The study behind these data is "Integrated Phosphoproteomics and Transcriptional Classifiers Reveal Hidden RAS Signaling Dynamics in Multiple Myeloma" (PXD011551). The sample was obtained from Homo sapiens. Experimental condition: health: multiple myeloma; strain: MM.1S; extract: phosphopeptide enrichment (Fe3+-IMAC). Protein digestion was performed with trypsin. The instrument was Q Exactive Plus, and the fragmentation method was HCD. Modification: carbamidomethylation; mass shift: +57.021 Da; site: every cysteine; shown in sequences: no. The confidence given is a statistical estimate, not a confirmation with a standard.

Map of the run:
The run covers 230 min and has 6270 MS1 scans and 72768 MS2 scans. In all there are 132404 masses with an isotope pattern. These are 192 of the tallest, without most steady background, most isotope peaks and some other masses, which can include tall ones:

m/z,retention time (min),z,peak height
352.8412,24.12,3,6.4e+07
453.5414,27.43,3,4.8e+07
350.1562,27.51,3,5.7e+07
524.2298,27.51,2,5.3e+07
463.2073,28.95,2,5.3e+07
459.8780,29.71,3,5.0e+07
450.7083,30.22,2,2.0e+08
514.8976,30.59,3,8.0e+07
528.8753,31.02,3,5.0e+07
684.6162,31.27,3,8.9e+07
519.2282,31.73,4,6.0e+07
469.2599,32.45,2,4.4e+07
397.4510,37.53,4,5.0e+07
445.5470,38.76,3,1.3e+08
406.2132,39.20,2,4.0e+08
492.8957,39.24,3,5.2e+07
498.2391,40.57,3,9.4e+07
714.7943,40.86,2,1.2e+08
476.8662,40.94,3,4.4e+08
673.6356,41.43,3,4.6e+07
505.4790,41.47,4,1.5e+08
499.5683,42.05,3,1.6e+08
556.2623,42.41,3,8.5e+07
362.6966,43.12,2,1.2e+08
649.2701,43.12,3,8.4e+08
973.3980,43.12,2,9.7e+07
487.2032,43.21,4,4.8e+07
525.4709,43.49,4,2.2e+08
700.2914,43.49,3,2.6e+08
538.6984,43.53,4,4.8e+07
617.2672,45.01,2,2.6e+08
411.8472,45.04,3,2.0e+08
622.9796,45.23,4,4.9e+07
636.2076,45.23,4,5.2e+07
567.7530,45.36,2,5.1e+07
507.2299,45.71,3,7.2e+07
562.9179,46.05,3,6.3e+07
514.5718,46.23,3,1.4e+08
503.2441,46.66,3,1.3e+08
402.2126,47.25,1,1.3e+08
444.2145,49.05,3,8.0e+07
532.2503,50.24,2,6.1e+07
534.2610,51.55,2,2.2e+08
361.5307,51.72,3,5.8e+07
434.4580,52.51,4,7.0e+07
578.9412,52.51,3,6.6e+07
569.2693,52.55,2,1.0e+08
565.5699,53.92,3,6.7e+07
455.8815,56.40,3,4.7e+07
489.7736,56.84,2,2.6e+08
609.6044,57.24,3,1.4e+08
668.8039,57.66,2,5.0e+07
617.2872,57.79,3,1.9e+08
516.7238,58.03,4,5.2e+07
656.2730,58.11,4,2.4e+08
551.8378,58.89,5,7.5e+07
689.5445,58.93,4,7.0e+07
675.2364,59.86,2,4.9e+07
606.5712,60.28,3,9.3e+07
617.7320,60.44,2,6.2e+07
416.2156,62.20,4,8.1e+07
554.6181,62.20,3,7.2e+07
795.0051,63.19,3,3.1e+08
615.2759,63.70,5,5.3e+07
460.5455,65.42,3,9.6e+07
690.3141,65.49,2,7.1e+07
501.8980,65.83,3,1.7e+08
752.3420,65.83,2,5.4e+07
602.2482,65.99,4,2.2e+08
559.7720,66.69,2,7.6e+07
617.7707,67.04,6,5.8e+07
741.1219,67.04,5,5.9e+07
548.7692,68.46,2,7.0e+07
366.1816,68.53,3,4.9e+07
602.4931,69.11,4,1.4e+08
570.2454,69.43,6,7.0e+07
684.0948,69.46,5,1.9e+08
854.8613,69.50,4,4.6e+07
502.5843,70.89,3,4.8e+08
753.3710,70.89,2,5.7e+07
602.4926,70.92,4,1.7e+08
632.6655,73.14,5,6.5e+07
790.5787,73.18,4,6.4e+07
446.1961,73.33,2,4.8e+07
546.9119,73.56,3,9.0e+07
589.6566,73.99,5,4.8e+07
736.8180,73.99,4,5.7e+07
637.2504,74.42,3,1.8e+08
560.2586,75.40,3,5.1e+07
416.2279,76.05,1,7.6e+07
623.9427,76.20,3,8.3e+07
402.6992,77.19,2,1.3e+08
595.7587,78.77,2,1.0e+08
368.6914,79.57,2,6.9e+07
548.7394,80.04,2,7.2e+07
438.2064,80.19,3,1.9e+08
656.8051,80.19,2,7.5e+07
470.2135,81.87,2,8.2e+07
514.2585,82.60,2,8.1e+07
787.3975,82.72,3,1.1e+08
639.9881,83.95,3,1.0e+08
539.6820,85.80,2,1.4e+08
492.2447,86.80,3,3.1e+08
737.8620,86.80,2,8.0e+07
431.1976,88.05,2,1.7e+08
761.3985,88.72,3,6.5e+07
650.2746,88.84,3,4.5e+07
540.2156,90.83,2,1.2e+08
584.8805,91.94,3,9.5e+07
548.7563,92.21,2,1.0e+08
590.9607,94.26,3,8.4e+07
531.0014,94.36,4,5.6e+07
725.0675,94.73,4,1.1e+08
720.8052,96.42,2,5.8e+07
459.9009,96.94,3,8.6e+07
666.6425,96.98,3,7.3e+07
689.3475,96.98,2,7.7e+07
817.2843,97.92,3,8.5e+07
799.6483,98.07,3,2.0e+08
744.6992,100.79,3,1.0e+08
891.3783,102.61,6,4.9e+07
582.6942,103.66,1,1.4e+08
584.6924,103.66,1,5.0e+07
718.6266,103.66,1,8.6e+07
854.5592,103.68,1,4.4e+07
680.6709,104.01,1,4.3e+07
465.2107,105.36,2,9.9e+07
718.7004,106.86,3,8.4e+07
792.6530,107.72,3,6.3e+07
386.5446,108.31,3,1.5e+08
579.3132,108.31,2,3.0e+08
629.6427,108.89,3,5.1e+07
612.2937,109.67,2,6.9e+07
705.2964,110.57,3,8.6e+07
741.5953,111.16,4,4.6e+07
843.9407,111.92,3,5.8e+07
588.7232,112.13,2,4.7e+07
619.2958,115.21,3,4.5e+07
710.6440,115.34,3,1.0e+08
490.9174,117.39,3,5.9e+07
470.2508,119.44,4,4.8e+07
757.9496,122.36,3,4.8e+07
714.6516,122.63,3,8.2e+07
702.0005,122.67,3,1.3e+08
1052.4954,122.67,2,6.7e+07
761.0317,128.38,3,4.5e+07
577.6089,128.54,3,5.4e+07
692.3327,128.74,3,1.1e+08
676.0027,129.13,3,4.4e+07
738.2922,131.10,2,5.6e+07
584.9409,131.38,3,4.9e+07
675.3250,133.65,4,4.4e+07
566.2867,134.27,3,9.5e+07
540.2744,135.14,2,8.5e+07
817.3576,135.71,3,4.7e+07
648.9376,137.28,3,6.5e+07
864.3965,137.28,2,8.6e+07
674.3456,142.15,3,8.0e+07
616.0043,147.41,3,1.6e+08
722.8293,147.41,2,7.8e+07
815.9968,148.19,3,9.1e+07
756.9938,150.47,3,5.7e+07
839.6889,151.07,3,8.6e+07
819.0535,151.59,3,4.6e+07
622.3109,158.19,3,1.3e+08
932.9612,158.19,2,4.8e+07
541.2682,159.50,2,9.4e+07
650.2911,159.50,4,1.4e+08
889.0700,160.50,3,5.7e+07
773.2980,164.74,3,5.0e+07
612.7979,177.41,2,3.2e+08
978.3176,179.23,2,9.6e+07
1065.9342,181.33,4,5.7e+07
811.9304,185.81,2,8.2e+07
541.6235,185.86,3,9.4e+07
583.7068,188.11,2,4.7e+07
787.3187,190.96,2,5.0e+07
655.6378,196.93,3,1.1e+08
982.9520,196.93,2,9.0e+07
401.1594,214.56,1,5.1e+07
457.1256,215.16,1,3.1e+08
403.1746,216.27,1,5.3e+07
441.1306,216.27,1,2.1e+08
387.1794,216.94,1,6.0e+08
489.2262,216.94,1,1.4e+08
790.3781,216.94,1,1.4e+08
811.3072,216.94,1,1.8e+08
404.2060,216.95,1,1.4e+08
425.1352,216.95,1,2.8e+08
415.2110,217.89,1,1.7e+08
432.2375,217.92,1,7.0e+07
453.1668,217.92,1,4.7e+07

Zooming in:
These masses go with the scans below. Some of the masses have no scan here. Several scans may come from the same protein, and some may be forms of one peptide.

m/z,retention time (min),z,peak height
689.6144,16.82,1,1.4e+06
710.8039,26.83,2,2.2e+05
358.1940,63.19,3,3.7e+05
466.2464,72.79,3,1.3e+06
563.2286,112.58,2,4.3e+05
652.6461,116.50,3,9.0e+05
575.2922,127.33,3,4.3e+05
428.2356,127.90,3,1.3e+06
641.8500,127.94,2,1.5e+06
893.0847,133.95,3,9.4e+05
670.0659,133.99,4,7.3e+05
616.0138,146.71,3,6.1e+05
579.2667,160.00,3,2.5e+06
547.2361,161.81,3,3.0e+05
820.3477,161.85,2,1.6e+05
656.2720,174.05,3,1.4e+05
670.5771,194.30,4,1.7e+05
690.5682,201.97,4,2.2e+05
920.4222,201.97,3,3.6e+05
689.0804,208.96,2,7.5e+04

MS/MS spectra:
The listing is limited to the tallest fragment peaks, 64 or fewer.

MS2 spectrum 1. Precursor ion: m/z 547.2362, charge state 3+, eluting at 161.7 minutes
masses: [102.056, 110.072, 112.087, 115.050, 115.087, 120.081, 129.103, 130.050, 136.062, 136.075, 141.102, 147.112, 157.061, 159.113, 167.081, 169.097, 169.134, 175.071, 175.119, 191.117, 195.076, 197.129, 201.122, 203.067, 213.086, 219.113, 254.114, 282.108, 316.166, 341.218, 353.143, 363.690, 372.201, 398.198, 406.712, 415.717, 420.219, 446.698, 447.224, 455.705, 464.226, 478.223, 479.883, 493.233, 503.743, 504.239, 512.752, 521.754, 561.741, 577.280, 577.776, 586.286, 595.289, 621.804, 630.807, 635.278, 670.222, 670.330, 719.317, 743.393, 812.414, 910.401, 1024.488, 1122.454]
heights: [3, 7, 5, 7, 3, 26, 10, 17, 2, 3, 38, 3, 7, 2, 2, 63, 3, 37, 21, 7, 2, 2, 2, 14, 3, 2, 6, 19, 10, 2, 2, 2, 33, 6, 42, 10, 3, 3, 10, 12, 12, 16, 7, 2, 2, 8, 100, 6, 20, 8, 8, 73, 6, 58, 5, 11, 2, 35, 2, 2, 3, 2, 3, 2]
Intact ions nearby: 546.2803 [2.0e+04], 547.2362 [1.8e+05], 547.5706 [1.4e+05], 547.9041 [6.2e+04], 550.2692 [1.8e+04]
Call: DSPAFPDS[Phospho]PWRER
Probability: 99%
Source protein: Inner centromere protein (INCENP, Q9NQS7)
What each peak is:
imm E	102.056
imm R-NH3	112.087
imm F	120.081
internal PA-CO	141.102
internal PA	169.097
a2	175.071
y1	175.119
internal AF-CO	191.117
b2	203.067
internal PD	213.086
internal AF	219.113
b3-H2O	282.108
internal PAF	316.166
b4-H2O	353.143
y5-NH3^2	363.690
y5^2	372.201
y6-H3PO4^2	406.712
y6-H2O^2	446.698
y6^2	455.705
y7-H3PO4^2	464.226
y11^3	479.883
y8-H3PO4^2	512.752
y8^2	561.741
y9-H3PO4^2	586.286
y10-H3PO4^2	621.804
y9^2	635.278
y11-H3PO4^2	670.330
y11^2	719.317
y5	743.393
y6-H3PO4	812.414
y6	910.401
y8-H3PO4	1024.488
y8	1122.454

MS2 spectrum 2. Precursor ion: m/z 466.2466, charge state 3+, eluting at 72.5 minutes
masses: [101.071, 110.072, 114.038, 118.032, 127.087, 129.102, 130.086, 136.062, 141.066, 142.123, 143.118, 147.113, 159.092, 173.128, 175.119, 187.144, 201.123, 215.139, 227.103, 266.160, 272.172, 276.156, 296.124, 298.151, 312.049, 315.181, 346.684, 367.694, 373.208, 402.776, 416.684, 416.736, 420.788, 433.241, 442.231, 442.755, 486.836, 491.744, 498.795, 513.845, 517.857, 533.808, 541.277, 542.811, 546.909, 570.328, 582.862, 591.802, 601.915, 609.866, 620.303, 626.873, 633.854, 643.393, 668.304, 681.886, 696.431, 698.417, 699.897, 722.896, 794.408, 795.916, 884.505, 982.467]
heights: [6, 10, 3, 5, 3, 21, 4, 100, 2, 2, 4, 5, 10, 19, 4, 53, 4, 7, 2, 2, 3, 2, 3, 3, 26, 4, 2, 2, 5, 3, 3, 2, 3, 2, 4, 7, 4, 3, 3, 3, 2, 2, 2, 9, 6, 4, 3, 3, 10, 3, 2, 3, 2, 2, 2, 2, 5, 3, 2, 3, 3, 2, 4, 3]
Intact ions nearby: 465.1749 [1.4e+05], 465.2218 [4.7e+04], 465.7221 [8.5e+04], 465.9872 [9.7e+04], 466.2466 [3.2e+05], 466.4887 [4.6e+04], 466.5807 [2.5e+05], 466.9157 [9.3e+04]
Call: TLTVWKKS[Phospho]PEK
Probability: 99%
Source protein: Interferon-induced, double-stranded RNA-activated protein kinase (EIF2AK2, P19525)
What each peak is:
y1-H2O	129.102
y1-NH3	130.086
y1	147.113
imm W	159.092
a2	187.144
b2	215.139
y2	276.156
y3	373.208
y4-H3PO4	442.231
y7-H3PO4^2	442.755
y7^2	491.744
y8^2	541.277
y9-H3PO4^2	542.811
y5-H3PO4	570.328
y9^2	591.802
y5	668.304
y6-H3PO4	698.417
y7-H3PO4	884.505
y7	982.467

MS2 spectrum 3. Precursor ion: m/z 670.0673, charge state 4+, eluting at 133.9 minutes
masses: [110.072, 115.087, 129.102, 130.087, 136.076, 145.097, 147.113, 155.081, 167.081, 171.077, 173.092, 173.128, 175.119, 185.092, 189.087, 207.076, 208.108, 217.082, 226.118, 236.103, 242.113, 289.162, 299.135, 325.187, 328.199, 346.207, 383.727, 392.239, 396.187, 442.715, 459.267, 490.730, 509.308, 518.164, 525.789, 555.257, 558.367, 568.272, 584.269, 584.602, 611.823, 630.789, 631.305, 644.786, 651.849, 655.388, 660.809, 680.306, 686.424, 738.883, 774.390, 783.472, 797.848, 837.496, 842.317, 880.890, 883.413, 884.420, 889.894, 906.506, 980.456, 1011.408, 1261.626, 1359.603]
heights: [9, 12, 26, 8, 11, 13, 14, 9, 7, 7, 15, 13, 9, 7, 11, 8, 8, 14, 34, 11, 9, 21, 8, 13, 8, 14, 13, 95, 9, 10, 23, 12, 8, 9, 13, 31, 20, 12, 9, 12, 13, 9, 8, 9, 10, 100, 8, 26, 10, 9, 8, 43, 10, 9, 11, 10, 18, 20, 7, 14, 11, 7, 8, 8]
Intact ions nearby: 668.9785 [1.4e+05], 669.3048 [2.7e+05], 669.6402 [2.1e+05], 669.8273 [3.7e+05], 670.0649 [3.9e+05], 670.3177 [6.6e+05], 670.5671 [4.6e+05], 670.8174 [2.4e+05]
Call: TDSQSVRHS[Phospho]PIAPSS[Phospho]PSPQVLAQK
Probability: 30%
Alternatives: TDSQSVRHS[Phospho]PIAPS[Phospho]SPSPQVLAQK (20%); TDSQSVRHS[Phospho]PIAPSSPS[Phospho]PQVLAQK (10%); TDS[Phospho]QSVRHSPIAPSS[Phospho]PSPQVLAQK (5%); none of these (35%)
Positional isomers that this scan does not fully resolve.
Source protein: Inner centromere protein (INCENP, Q9NQS7), if the peptide is right
What each peak is for the first candidate:
imm H	110.072
y1-H2O	129.102
y1-NH3	130.087
y1	147.113
a2	189.087
b2	217.082
internal PQV	325.187
y3-H2O	328.199
y3	346.207
y7-NH3^2	383.727
y7^2	392.239
b9-H3PO4^2	490.730
internal PQVLA	509.308
b11^2	644.786
b12^2	680.306
y6	686.424
y7	783.472
b9-H3PO4	980.456
b12-H3PO4	1261.626
b12	1359.603

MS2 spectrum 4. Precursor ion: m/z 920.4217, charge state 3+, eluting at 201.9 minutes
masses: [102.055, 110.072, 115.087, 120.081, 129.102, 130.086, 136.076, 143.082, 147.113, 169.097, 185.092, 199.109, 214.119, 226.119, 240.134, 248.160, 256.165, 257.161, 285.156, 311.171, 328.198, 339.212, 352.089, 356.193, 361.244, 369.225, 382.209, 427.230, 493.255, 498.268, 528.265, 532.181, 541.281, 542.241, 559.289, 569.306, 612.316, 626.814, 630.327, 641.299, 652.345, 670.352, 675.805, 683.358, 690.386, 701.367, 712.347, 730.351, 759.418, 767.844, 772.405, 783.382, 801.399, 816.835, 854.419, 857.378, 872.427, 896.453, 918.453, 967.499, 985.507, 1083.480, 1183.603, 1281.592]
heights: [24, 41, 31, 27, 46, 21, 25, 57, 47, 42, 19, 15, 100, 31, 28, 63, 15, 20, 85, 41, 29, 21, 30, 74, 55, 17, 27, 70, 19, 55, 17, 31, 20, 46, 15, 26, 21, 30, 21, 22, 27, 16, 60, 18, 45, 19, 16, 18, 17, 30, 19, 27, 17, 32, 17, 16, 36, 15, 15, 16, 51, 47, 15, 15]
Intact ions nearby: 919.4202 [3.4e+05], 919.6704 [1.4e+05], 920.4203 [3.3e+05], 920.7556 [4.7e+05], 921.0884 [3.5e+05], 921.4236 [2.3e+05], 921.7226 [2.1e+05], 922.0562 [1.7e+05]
Call: AAAAAAAATMALAAPSS[Phospho]PTPES[Phospho]PTMLTK
Probability: 90%
Alternatives: AAAAAAAATMALAAPS[Phospho]SPTPES[Phospho]PTMLTK (10%)
Positional isomers that this scan does not fully resolve.
Source protein: Inner centromere protein (INCENP, Q9NQS7)
What each peak is for the first candidate:
imm E	102.055
a2	115.087
y1-H2O	129.102
y1-NH3	130.086
b2	143.082
y1	147.113
internal AP	169.097
internal PS	185.092
internal PT	199.109
b3	214.119
internal AAP	240.134
y2	248.160
internal ALA	256.165
a4	257.161
b4	285.156
a5	328.198
internal PSS[Phospho]	352.089
b5	356.193
y3	361.244
b6	427.230
y9-H3PO4^2	493.255
b7	498.268
y9^2	542.241
b8	569.306
y11^2	641.299
b9-H2O	652.345
b9	670.352
y12-H3PO4^2	675.805
y6	690.386
y14-H3PO4^2	767.844
b10-H2O	783.382
b10	801.399
y14^2	816.835
b11-H2O	854.419
y7	857.378
b11	872.427
b12-H2O	967.499
b12	985.507
y9	1083.480
y11-H3PO4	1183.603
y11	1281.592

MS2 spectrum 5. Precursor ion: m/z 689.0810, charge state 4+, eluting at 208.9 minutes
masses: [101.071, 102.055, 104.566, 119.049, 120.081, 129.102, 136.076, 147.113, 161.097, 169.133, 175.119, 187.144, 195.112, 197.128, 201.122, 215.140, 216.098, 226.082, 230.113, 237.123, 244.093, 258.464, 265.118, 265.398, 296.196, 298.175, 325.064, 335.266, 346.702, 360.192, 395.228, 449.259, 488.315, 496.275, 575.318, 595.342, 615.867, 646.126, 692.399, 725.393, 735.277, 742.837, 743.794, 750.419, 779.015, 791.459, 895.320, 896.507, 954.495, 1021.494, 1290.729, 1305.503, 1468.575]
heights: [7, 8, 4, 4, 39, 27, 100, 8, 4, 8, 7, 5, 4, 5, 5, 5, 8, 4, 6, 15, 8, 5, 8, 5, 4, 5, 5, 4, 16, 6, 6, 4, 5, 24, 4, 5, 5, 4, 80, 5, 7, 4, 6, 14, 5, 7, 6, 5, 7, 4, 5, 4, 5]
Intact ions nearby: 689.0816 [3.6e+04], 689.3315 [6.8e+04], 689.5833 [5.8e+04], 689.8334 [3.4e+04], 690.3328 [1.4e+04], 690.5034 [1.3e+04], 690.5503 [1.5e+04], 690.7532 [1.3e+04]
Call: NEDEDS[Phospho]PNKLYTLVTYVPVTTFK
Probability: 60%
Alternatives: NEDEDSPNKLY[Phospho]TLVTYVPVTTFK (10%); NEDEDSPNKLYTLVTY[Phospho]VPVTTFK (5%); NEDEDSPNKLYTLVT[Phospho]YVPVTTFK (5%); none of these (20%)
Positional isomers that this scan does not fully resolve.
Source protein: Large ribosomal subunit protein eL31 (RPL31, P62899)
What each peak is for the first candidate:
imm E	102.055
imm F	120.081
y1-H2O	129.102
imm Y	136.076
y1	147.113
internal VP-CO	169.133
internal TL-CO	187.144
internal VP	197.128
internal VT	201.122
internal TL	215.140
a2	216.098
b2-H2O	226.082
internal YT-CO	237.123
b2	244.093
internal YT	265.118
internal VPV	296.196
y5^2	298.175
y6^2	346.702
internal YVP	360.192
y3	395.228
y4	496.275
y5	595.342
y6	692.399
b12-NH3^2	735.277
b12^2	743.794
y7	791.459
b12-H2O	1468.575

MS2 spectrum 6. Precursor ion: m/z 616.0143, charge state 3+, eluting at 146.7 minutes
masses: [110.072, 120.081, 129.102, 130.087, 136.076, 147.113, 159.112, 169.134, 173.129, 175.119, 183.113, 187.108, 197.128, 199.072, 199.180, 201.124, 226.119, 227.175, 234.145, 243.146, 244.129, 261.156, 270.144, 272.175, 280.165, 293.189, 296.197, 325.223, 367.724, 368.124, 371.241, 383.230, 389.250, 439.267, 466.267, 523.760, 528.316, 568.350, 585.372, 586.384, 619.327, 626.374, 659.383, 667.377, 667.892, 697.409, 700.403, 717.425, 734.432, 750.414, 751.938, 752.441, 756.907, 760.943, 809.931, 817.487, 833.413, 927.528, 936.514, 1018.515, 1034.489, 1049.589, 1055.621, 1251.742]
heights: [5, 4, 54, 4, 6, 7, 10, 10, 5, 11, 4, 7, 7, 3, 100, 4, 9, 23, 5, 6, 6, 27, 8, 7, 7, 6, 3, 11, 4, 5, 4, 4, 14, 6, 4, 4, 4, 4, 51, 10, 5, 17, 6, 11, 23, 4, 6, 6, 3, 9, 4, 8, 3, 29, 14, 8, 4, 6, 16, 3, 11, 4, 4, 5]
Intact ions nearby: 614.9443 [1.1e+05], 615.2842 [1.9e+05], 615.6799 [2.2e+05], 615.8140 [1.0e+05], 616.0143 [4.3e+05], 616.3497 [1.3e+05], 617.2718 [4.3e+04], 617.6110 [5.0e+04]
Call: IISVT[Phospho]PVKNIDPVKNK picked at isotope +1
Probability: 99%
Source protein: Sister chromatid cohesion protein PDS5 homolog A (PDS5A, Q29RF7)
What each peak is:
y1-H2O	129.102
y1-NH3	130.087
y1	147.113
internal SV-CO	159.112
internal PV-CO	169.134
internal IS-CO	173.129
internal IS-H2O	183.113
internal SV	187.108
internal PV	197.128
a2	199.180
internal IS	201.124
b2	227.175
y2-H2O	243.146
y2-NH3	244.129
y2	261.156
y5^2	293.189
b3-H2O	296.197
internal PVK	325.223
internal SVT[Phospho]	368.124
y3-H2O	371.241
y3	389.250
internal PVKN	439.267
y9^2	528.316
y5-NH3	568.350
y5	585.372
y11^2	626.374
internal PVKNID	667.377
y12-H3PO4^2	667.892
y6	700.403
y13-H3PO4^2	717.425
y14-H3PO4^2	760.943
y14^2	809.931
y15-H3PO4^2	817.487
y8	927.528
y9	1055.621
y11	1251.742

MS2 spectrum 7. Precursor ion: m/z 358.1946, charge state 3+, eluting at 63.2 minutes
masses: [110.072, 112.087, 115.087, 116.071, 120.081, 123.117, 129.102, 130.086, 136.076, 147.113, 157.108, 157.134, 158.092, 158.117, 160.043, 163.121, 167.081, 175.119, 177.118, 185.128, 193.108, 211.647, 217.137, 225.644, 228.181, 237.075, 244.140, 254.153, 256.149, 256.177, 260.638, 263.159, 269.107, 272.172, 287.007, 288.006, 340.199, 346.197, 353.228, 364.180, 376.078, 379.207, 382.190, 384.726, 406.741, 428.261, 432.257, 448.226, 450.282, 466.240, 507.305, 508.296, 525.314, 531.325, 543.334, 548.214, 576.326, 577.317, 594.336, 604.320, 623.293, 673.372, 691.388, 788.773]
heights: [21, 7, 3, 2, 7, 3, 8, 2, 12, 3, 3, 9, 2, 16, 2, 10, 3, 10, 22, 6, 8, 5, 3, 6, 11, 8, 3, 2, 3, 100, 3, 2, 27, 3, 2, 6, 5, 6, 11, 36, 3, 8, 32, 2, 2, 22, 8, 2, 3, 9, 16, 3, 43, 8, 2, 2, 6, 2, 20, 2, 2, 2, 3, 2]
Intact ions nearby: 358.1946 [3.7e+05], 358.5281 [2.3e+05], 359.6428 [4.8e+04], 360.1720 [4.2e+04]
Call: HMLPSGFRK
Probability: 99%
Source protein: Large ribosomal subunit protein eL32 (RPL32, P62910)
What each peak is:
imm H	110.072
imm R-NH3	112.087
imm F	120.081
y1-H2O	129.102
y1-NH3	130.086
y1	147.113
y3^2	225.644
y4^2	254.153
b2	269.107
y6^2	346.197
b3-H2O	364.180
b3	382.190
y3	450.282
y4	507.305
y5-H2O	576.326
y5	594.336
b6	623.293
y6-H2O	673.372
y6	691.388

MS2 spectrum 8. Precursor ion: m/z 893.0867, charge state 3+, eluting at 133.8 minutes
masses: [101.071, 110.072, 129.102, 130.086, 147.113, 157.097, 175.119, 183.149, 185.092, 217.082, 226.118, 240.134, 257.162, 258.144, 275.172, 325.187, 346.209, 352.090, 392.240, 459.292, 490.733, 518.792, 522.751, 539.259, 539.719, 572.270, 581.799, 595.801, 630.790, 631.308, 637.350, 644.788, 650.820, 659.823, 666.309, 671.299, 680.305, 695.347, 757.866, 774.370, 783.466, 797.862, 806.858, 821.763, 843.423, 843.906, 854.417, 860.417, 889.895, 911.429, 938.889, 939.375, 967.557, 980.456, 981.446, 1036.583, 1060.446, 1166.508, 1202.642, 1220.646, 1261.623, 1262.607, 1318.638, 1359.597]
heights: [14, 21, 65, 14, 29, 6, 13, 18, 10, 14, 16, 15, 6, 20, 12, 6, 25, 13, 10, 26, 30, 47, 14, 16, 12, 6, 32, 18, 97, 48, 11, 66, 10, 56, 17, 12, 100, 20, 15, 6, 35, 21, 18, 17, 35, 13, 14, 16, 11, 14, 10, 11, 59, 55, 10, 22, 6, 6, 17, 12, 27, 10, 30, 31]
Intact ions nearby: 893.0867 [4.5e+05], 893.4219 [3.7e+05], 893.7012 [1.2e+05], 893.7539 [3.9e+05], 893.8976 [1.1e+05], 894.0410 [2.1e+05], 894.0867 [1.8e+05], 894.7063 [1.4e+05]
Call: TDSQSVRHS[Phospho]PIAPSS[Phospho]PSPQVLAQK
Probability: 95%
Source protein: Inner centromere protein (INCENP, Q9NQS7)
What each peak is:
imm Q	101.071
imm H	110.072
y1-H2O	129.102
y1-NH3	130.086
y1	147.113
internal PS-CO	157.097
internal PS	185.092
b2	217.082
internal PQ	226.118
y2-H2O	257.162
y2-NH3	258.144
y2	275.172
internal PQV	325.187
y3	346.209
internal PSS[Phospho]	352.090
y7^2	392.240
y4	459.292
b9-H3PO4^2	490.733
y10-H3PO4^2	518.792
b10-H3PO4^2	539.259
b9^2	539.719
b11-H3PO4^2	595.801
b11^2	644.788
y12-H2O^2	650.820
y12^2	659.823
b12-H2O^2	671.299
b12^2	680.305
y13^2	695.347
b7	774.370
y7	783.466
b15-H3PO4^2	806.858
precursor-H3PO4^3	860.417
b8	911.429
b17-H2O^2	938.889
b17-NH3^2	939.375
y9	967.557
b9-H3PO4	980.456
y10-H3PO4	1036.583
b19^2	1060.446
b12-H3PO4	1261.623
y12	1318.638
b12	1359.597

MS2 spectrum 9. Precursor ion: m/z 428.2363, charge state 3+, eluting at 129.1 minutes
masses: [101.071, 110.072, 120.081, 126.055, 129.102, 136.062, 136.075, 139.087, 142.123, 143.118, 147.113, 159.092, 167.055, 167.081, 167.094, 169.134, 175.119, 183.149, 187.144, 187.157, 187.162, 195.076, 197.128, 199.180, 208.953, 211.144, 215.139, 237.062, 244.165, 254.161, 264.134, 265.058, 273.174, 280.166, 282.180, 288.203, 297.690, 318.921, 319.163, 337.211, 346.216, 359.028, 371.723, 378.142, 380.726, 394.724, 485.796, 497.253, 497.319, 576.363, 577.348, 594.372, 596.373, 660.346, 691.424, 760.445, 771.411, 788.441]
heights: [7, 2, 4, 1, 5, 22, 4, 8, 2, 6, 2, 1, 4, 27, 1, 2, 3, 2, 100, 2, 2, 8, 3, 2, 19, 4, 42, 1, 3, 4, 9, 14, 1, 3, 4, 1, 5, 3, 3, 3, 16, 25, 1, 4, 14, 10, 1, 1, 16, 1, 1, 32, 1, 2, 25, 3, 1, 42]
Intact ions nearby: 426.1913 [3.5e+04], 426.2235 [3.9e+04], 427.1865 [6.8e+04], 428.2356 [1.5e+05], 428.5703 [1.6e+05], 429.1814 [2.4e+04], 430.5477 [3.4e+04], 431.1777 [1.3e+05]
Call: TLIPS[Phospho]PPPRPK
Probability: 99%
Source protein: ADP-ribosylation factor-binding protein GGA3 (GGA3, Q9NZ52)
What each peak is:
y1-H2O	129.102
y1	147.113
internal IP-CO	183.149
a2	187.144
b2-H2O	197.128
internal IP	211.144
b2	215.139
internal PS[Phospho]-CO	237.062
y2	244.165
internal PR	254.161
internal PS[Phospho]	265.058
y5^2	297.690
y8^3	319.163
y6^2	346.216
internal IPS[Phospho]	378.142
y7-H3PO4^2	380.726
y9-H3PO4^2	485.796
y4	497.319
y5-NH3	577.348
y5	594.372
y6	691.424
y7-H3PO4	760.445

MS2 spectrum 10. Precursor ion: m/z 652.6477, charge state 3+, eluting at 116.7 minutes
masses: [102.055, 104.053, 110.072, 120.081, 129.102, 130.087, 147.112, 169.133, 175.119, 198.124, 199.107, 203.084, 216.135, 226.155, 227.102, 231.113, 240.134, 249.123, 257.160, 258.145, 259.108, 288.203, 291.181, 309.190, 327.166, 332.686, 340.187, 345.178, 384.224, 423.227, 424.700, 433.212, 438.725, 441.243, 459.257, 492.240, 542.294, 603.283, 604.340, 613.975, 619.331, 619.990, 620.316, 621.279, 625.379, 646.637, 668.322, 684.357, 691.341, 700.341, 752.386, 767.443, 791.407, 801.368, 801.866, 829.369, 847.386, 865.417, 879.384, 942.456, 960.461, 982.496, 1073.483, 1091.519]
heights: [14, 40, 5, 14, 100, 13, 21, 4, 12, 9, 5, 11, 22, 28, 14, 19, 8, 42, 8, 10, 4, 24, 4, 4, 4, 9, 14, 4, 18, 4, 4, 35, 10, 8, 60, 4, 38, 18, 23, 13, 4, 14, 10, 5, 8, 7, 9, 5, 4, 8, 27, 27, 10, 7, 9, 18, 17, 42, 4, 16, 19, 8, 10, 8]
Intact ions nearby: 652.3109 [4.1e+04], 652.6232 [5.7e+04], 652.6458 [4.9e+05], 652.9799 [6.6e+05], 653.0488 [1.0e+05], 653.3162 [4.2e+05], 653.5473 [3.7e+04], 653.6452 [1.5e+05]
Call: EFSKEPELMPKT[Phospho]PSQK
Probability: 99%
Source protein: Inner centromere protein (INCENP, Q9NQS7)
What each peak is:
a1	102.055
imm M	104.053
imm F	120.081
y1-H2O	129.102
y1-NH3	130.087
y1	147.112
internal SK-H2O	198.124
internal EP-CO	199.107
internal SK	216.135
internal PK	226.155
internal EP	227.102
a2	249.123
y2-H2O	257.160
y2-NH3	258.145
b2-H2O	259.108
internal PEL	340.187
y3-NH3	345.178
y7-H3PO4^2	384.224
y7-NH3^2	424.700
y7^2	433.212
y4-H2O	441.243
y4	459.257
b4	492.240
y5-H3PO4	542.294
b5-H2O	603.283
y11-H3PO4^2	619.331
precursor-H3PO4^3	619.990
b5	621.279
precursor-H2O^3	646.637
y11^2	668.322
b6-H2O	700.341
y7-H3PO4	767.443
y14-H3PO4^2	791.407
b7-H2O	829.369
b7	847.386
y7	865.417
b8-H2O	942.456
b8	960.461
b9-H2O	1073.483
b9	1091.519

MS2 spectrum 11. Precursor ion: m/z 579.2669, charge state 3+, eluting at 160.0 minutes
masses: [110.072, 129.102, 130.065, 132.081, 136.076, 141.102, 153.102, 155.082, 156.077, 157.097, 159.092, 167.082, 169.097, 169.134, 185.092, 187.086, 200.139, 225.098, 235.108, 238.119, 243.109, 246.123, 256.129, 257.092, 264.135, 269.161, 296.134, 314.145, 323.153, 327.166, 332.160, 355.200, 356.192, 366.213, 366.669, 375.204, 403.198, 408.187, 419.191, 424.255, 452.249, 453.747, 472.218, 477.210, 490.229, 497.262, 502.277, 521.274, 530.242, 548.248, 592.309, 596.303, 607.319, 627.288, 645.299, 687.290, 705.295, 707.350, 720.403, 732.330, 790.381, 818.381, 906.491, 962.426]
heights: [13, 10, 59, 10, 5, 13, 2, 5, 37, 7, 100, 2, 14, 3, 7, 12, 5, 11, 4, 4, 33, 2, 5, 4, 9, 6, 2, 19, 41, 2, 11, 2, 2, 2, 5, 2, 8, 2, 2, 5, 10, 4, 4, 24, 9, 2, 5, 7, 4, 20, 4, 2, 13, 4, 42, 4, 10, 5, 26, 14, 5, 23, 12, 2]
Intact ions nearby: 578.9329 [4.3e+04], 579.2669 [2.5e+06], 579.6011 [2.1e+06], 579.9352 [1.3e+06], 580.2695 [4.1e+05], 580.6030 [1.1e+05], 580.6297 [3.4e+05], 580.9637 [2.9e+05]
Call: KAS[Phospho]PPSGLWSPAYASH
Probability: 95%
Source protein: Nuclear pore membrane glycoprotein 210 (NUP210, Q8TEM1)
What each peak is:
imm H	110.072
imm Y	136.076
internal PA-CO	141.102
y1	156.077
internal PS-CO	157.097
imm W	159.092
internal PS-H2O	167.082
internal PA	169.097
internal PS	185.092
b2	200.139
y2-H2O	225.098
internal AY	235.108
internal SPA-H2O	238.119
y2	243.109
internal SPA	256.129
b3-H3PO4	269.161
y3-H2O	296.134
y3	314.145
y6^2	323.153
internal PAY	332.160
internal PSGL	355.200
b4-H3PO4	366.213
y7^2	366.669
internal PAYA	403.198
internal SPAY	419.191
internal PPSGL	452.249
b9-H3PO4^2	453.747
y4	477.210
internal PAYAS	490.229
b10-H3PO4^2	497.262
y5	548.248
b7-H3PO4	607.319
y6-H2O	627.288
y6	645.299
b7-H2O	687.290
b7	705.295
b8-H3PO4	720.403
y7	732.330
a8	790.381
b8	818.381
b9-H3PO4	906.491

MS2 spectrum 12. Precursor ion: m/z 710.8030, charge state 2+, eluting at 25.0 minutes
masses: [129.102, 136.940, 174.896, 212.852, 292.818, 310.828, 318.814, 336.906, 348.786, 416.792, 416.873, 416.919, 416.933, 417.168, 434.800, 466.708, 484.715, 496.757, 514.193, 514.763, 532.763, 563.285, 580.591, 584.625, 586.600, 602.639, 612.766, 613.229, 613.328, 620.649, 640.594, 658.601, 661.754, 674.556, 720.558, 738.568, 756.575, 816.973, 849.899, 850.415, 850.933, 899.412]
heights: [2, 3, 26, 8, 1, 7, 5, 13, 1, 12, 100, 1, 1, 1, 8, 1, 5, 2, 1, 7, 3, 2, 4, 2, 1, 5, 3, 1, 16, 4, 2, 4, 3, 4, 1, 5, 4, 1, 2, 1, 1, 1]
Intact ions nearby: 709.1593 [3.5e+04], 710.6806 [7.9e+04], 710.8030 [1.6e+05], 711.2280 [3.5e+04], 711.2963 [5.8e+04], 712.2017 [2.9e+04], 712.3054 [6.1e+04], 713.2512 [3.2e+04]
Call: KQKET[Phospho]QS[Phospho]GAQR
Probability: 50%
Alternatives: none of these (50%)
Source protein: Receptor-type tyrosine-protein phosphatase T (PTPRT, O14522), if the peptide is right
What each peak is: -

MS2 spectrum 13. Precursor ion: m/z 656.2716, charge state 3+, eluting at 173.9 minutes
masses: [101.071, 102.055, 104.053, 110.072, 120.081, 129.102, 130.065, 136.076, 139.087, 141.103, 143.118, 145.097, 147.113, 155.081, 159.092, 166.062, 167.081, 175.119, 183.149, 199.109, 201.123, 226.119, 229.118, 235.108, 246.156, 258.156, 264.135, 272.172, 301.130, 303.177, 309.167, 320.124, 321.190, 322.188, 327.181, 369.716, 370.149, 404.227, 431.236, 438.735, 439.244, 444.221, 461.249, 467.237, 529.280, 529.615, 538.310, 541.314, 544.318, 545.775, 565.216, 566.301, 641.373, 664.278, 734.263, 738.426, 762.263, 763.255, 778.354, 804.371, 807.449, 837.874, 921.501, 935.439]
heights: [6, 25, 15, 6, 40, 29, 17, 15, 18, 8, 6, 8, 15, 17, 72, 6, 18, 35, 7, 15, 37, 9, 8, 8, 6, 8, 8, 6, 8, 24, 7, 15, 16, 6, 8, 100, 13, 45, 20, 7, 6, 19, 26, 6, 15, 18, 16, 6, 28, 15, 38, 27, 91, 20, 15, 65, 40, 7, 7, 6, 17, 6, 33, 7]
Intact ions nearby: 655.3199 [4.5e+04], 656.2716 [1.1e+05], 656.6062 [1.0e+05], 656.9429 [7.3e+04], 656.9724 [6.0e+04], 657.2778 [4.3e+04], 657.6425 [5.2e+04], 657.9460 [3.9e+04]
Call: RTS[Phospho]S[Phospho]AVWNS[Phospho]PPLQGAR
Probability: 90%
Source protein: Inner centromere protein (INCENP, Q9NQS7)
What each peak is:
imm Q	101.071
imm W	159.092
y1	175.119
y2	246.156
b2	258.156
internal WN	301.130
y3	303.177
y6^2	321.190
b3-H3PO4	327.181
y7^2	369.716
y8-H3PO4^2	404.227
y4	431.236
y9-H3PO4^2	461.249
y5	544.318
b5-H3PO4	565.216
y6	641.373
b6-H3PO4	664.278
a6	734.263
y7	738.426
b6	762.263
y8-H3PO4	807.449

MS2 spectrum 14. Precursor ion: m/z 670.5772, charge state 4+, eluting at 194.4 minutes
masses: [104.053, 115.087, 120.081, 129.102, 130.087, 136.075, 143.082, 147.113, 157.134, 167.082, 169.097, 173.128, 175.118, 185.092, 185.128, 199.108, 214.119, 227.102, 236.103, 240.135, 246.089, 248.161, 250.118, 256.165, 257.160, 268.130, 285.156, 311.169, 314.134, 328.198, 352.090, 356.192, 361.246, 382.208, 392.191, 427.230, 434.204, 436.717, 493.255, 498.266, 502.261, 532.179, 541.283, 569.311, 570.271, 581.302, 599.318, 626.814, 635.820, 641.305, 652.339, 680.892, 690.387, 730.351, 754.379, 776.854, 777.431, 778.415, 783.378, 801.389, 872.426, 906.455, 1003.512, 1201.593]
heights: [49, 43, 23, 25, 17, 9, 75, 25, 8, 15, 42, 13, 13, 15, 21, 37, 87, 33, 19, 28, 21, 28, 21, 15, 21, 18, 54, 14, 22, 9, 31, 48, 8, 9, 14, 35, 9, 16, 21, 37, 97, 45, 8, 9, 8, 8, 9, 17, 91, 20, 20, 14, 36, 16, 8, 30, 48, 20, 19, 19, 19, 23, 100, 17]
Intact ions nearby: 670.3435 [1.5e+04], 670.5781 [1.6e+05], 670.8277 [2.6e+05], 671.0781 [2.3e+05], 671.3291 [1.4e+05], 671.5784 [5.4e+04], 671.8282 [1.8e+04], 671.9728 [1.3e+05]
Relative to scan 4, the neutral mass is about 79.96 Da lighter. Shared peaks include scan 4's b7, b8, b10, b11, y1, y2, y3 and y6. Shifted by that mass, divided by the ion's charge: that scan's y9 to 1003.512, y9^2 to 502.261, y14^2 to 776.854.
Call: AAAAAAAATMALAAPSS[Phospho]PTPESPTMLTK
Probability: 55%
Alternatives: AAAAAAAATMALAAPSSPT[Phospho]PESPTMLTK (40%)
Positional isomers that this scan does not fully resolve.
Source protein: Inner centromere protein (INCENP, Q9NQS7)
What each peak is for the first candidate:
imm M	104.053
a2	115.087
y1-H2O	129.102
y1-NH3	130.087
b2	143.082
y1	147.113
internal AL-CO	157.134
internal PS-H2O	167.082
internal AP	169.097
internal PS	185.092
internal AL	185.128
internal PT	199.108
b3	214.119
internal PE	227.102
internal AAP	240.135
y2	248.161
internal ALA	256.165
a4	257.160
b4	285.156
internal PES	314.134
a5	328.198
internal PSS[Phospho]	352.090
b5	356.192
y3	361.246
b6	427.230
y9-H2O^2	493.255
b7	498.266
y9^2	502.261
b8	569.311
y12-H3PO4^2	635.820
b9-H2O	652.339
y6	690.387
y14^2	776.854
b10-H2O	783.378
b10	801.389
b11	872.426
y8	906.455
y9	1003.512

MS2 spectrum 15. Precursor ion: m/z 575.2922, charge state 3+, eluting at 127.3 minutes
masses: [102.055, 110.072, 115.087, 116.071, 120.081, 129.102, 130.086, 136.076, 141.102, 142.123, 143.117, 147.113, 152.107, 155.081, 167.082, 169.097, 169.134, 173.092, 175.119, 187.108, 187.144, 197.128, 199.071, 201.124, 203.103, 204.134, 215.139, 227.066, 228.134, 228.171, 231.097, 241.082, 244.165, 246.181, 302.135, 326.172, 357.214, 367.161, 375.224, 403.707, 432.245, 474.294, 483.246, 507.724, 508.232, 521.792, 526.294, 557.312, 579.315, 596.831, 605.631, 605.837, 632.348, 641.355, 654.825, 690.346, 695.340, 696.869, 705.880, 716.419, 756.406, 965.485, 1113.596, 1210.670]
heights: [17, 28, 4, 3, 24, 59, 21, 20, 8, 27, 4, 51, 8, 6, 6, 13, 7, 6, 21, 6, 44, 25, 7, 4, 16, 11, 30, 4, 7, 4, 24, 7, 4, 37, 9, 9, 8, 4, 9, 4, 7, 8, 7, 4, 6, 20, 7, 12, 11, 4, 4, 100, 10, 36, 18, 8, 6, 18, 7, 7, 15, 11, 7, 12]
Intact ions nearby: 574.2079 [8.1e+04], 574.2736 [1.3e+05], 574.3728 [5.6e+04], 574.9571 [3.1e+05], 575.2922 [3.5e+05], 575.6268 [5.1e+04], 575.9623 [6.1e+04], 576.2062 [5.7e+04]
Call: no reliable match

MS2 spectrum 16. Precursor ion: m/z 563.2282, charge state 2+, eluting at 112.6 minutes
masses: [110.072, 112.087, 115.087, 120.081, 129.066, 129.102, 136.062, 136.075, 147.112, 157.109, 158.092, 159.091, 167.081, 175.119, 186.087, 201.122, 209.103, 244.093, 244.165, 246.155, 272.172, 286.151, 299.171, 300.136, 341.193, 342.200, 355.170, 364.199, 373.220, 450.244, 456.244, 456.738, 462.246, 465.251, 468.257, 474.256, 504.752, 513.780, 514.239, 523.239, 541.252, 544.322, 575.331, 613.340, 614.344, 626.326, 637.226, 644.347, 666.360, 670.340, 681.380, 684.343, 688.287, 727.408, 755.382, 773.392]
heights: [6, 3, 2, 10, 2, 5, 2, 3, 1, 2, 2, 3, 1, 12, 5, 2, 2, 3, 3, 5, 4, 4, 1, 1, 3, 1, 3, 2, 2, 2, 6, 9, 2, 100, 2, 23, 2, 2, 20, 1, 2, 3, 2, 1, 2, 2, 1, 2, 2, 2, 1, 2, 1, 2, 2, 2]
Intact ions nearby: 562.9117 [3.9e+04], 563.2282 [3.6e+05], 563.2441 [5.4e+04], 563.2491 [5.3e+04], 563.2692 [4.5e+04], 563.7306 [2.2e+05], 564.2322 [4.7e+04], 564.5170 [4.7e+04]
Call: RES[Phospho]LFS[Phospho]AR
Probability: 99%
Source protein: S-geranylgeranyl-glutathione receptor P2RY8 (P2RY8, Q86VZ1)
What each peak is:
imm R-NH3	112.087
imm F	120.081
y1-H2O	157.109
y1-NH3	158.092
y1	175.119
y2	246.155
b2	286.151
b3-H3PO4	355.170
y4-H3PO4	462.246
b4-H3PO4	468.257
precursor-H3PO4^2	514.239
y5-H3PO4	575.331

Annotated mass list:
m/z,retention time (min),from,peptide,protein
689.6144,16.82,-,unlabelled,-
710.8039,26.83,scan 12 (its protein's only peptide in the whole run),KQKET[Phospho]QS[Phospho]GAQR (uncertain),"PTPRT, if the peptide is right (rests on one peptide)"
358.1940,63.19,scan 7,HMLPSGFRK,RPL32
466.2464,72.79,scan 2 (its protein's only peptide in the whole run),TLTVWKKS[Phospho]PEK,EIF2AK2 (rests on one peptide)
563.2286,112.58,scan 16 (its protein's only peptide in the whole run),RES[Phospho]LFS[Phospho]AR,P2RY8 (rests on one peptide)
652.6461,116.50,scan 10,EFSKEPELMPKT[Phospho]PSQK,INCENP
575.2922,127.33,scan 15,unlabelled,-
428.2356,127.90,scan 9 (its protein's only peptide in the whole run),TLIPS[Phospho]PPPRPK,GGA3 (rests on one peptide)
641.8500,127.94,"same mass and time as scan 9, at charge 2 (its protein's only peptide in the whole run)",TLIPS[Phospho]PPPRPK,GGA3 (rests on one peptide)
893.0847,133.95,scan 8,TDSQSVRHS[Phospho]PIAPSS[Phospho]PSPQVLAQK,INCENP
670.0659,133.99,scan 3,TDSQSVRHS[Phospho]PIAPSS[Phospho]PSPQVLAQK (only a guess),"INCENP, if the peptide is right"
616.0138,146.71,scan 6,IISVT[Phospho]PVKNIDPVKNK picked at isotope +1,PDS5A
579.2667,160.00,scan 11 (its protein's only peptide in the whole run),KAS[Phospho]PPSGLWSPAYASH,NUP210 (rests on one peptide)
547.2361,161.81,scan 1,DSPAFPDS[Phospho]PWRER,INCENP
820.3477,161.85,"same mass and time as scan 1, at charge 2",DSPAFPDS[Phospho]PWRER,INCENP
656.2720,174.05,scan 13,RTS[Phospho]S[Phospho]AVWNS[Phospho]PPLQGAR,INCENP
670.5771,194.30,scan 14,AAAAAAAATMALAAPSS[Phospho]PTPESPTMLTK (site uncertain),INCENP
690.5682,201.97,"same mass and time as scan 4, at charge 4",AAAAAAAATMALAAPSS[Phospho]PTPES[Phospho]PTMLTK (site uncertain),INCENP
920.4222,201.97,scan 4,AAAAAAAATMALAAPSS[Phospho]PTPES[Phospho]PTMLTK (site uncertain),INCENP
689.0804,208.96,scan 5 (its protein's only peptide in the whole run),NEDEDS[Phospho]PNKLYTLVTYVPVTTFK (site uncertain),RPL31 (rests on one peptide)

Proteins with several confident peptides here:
- Scans 1, 4, 8, 10, 13 and 14: 5 peptides of Inner centromere protein (INCENP, Q9NQS7). These scans cover residues 48-63, 127-154, 268-280, 298-321 and 891-906 of its 918 residues. Scan 3 may belong here too.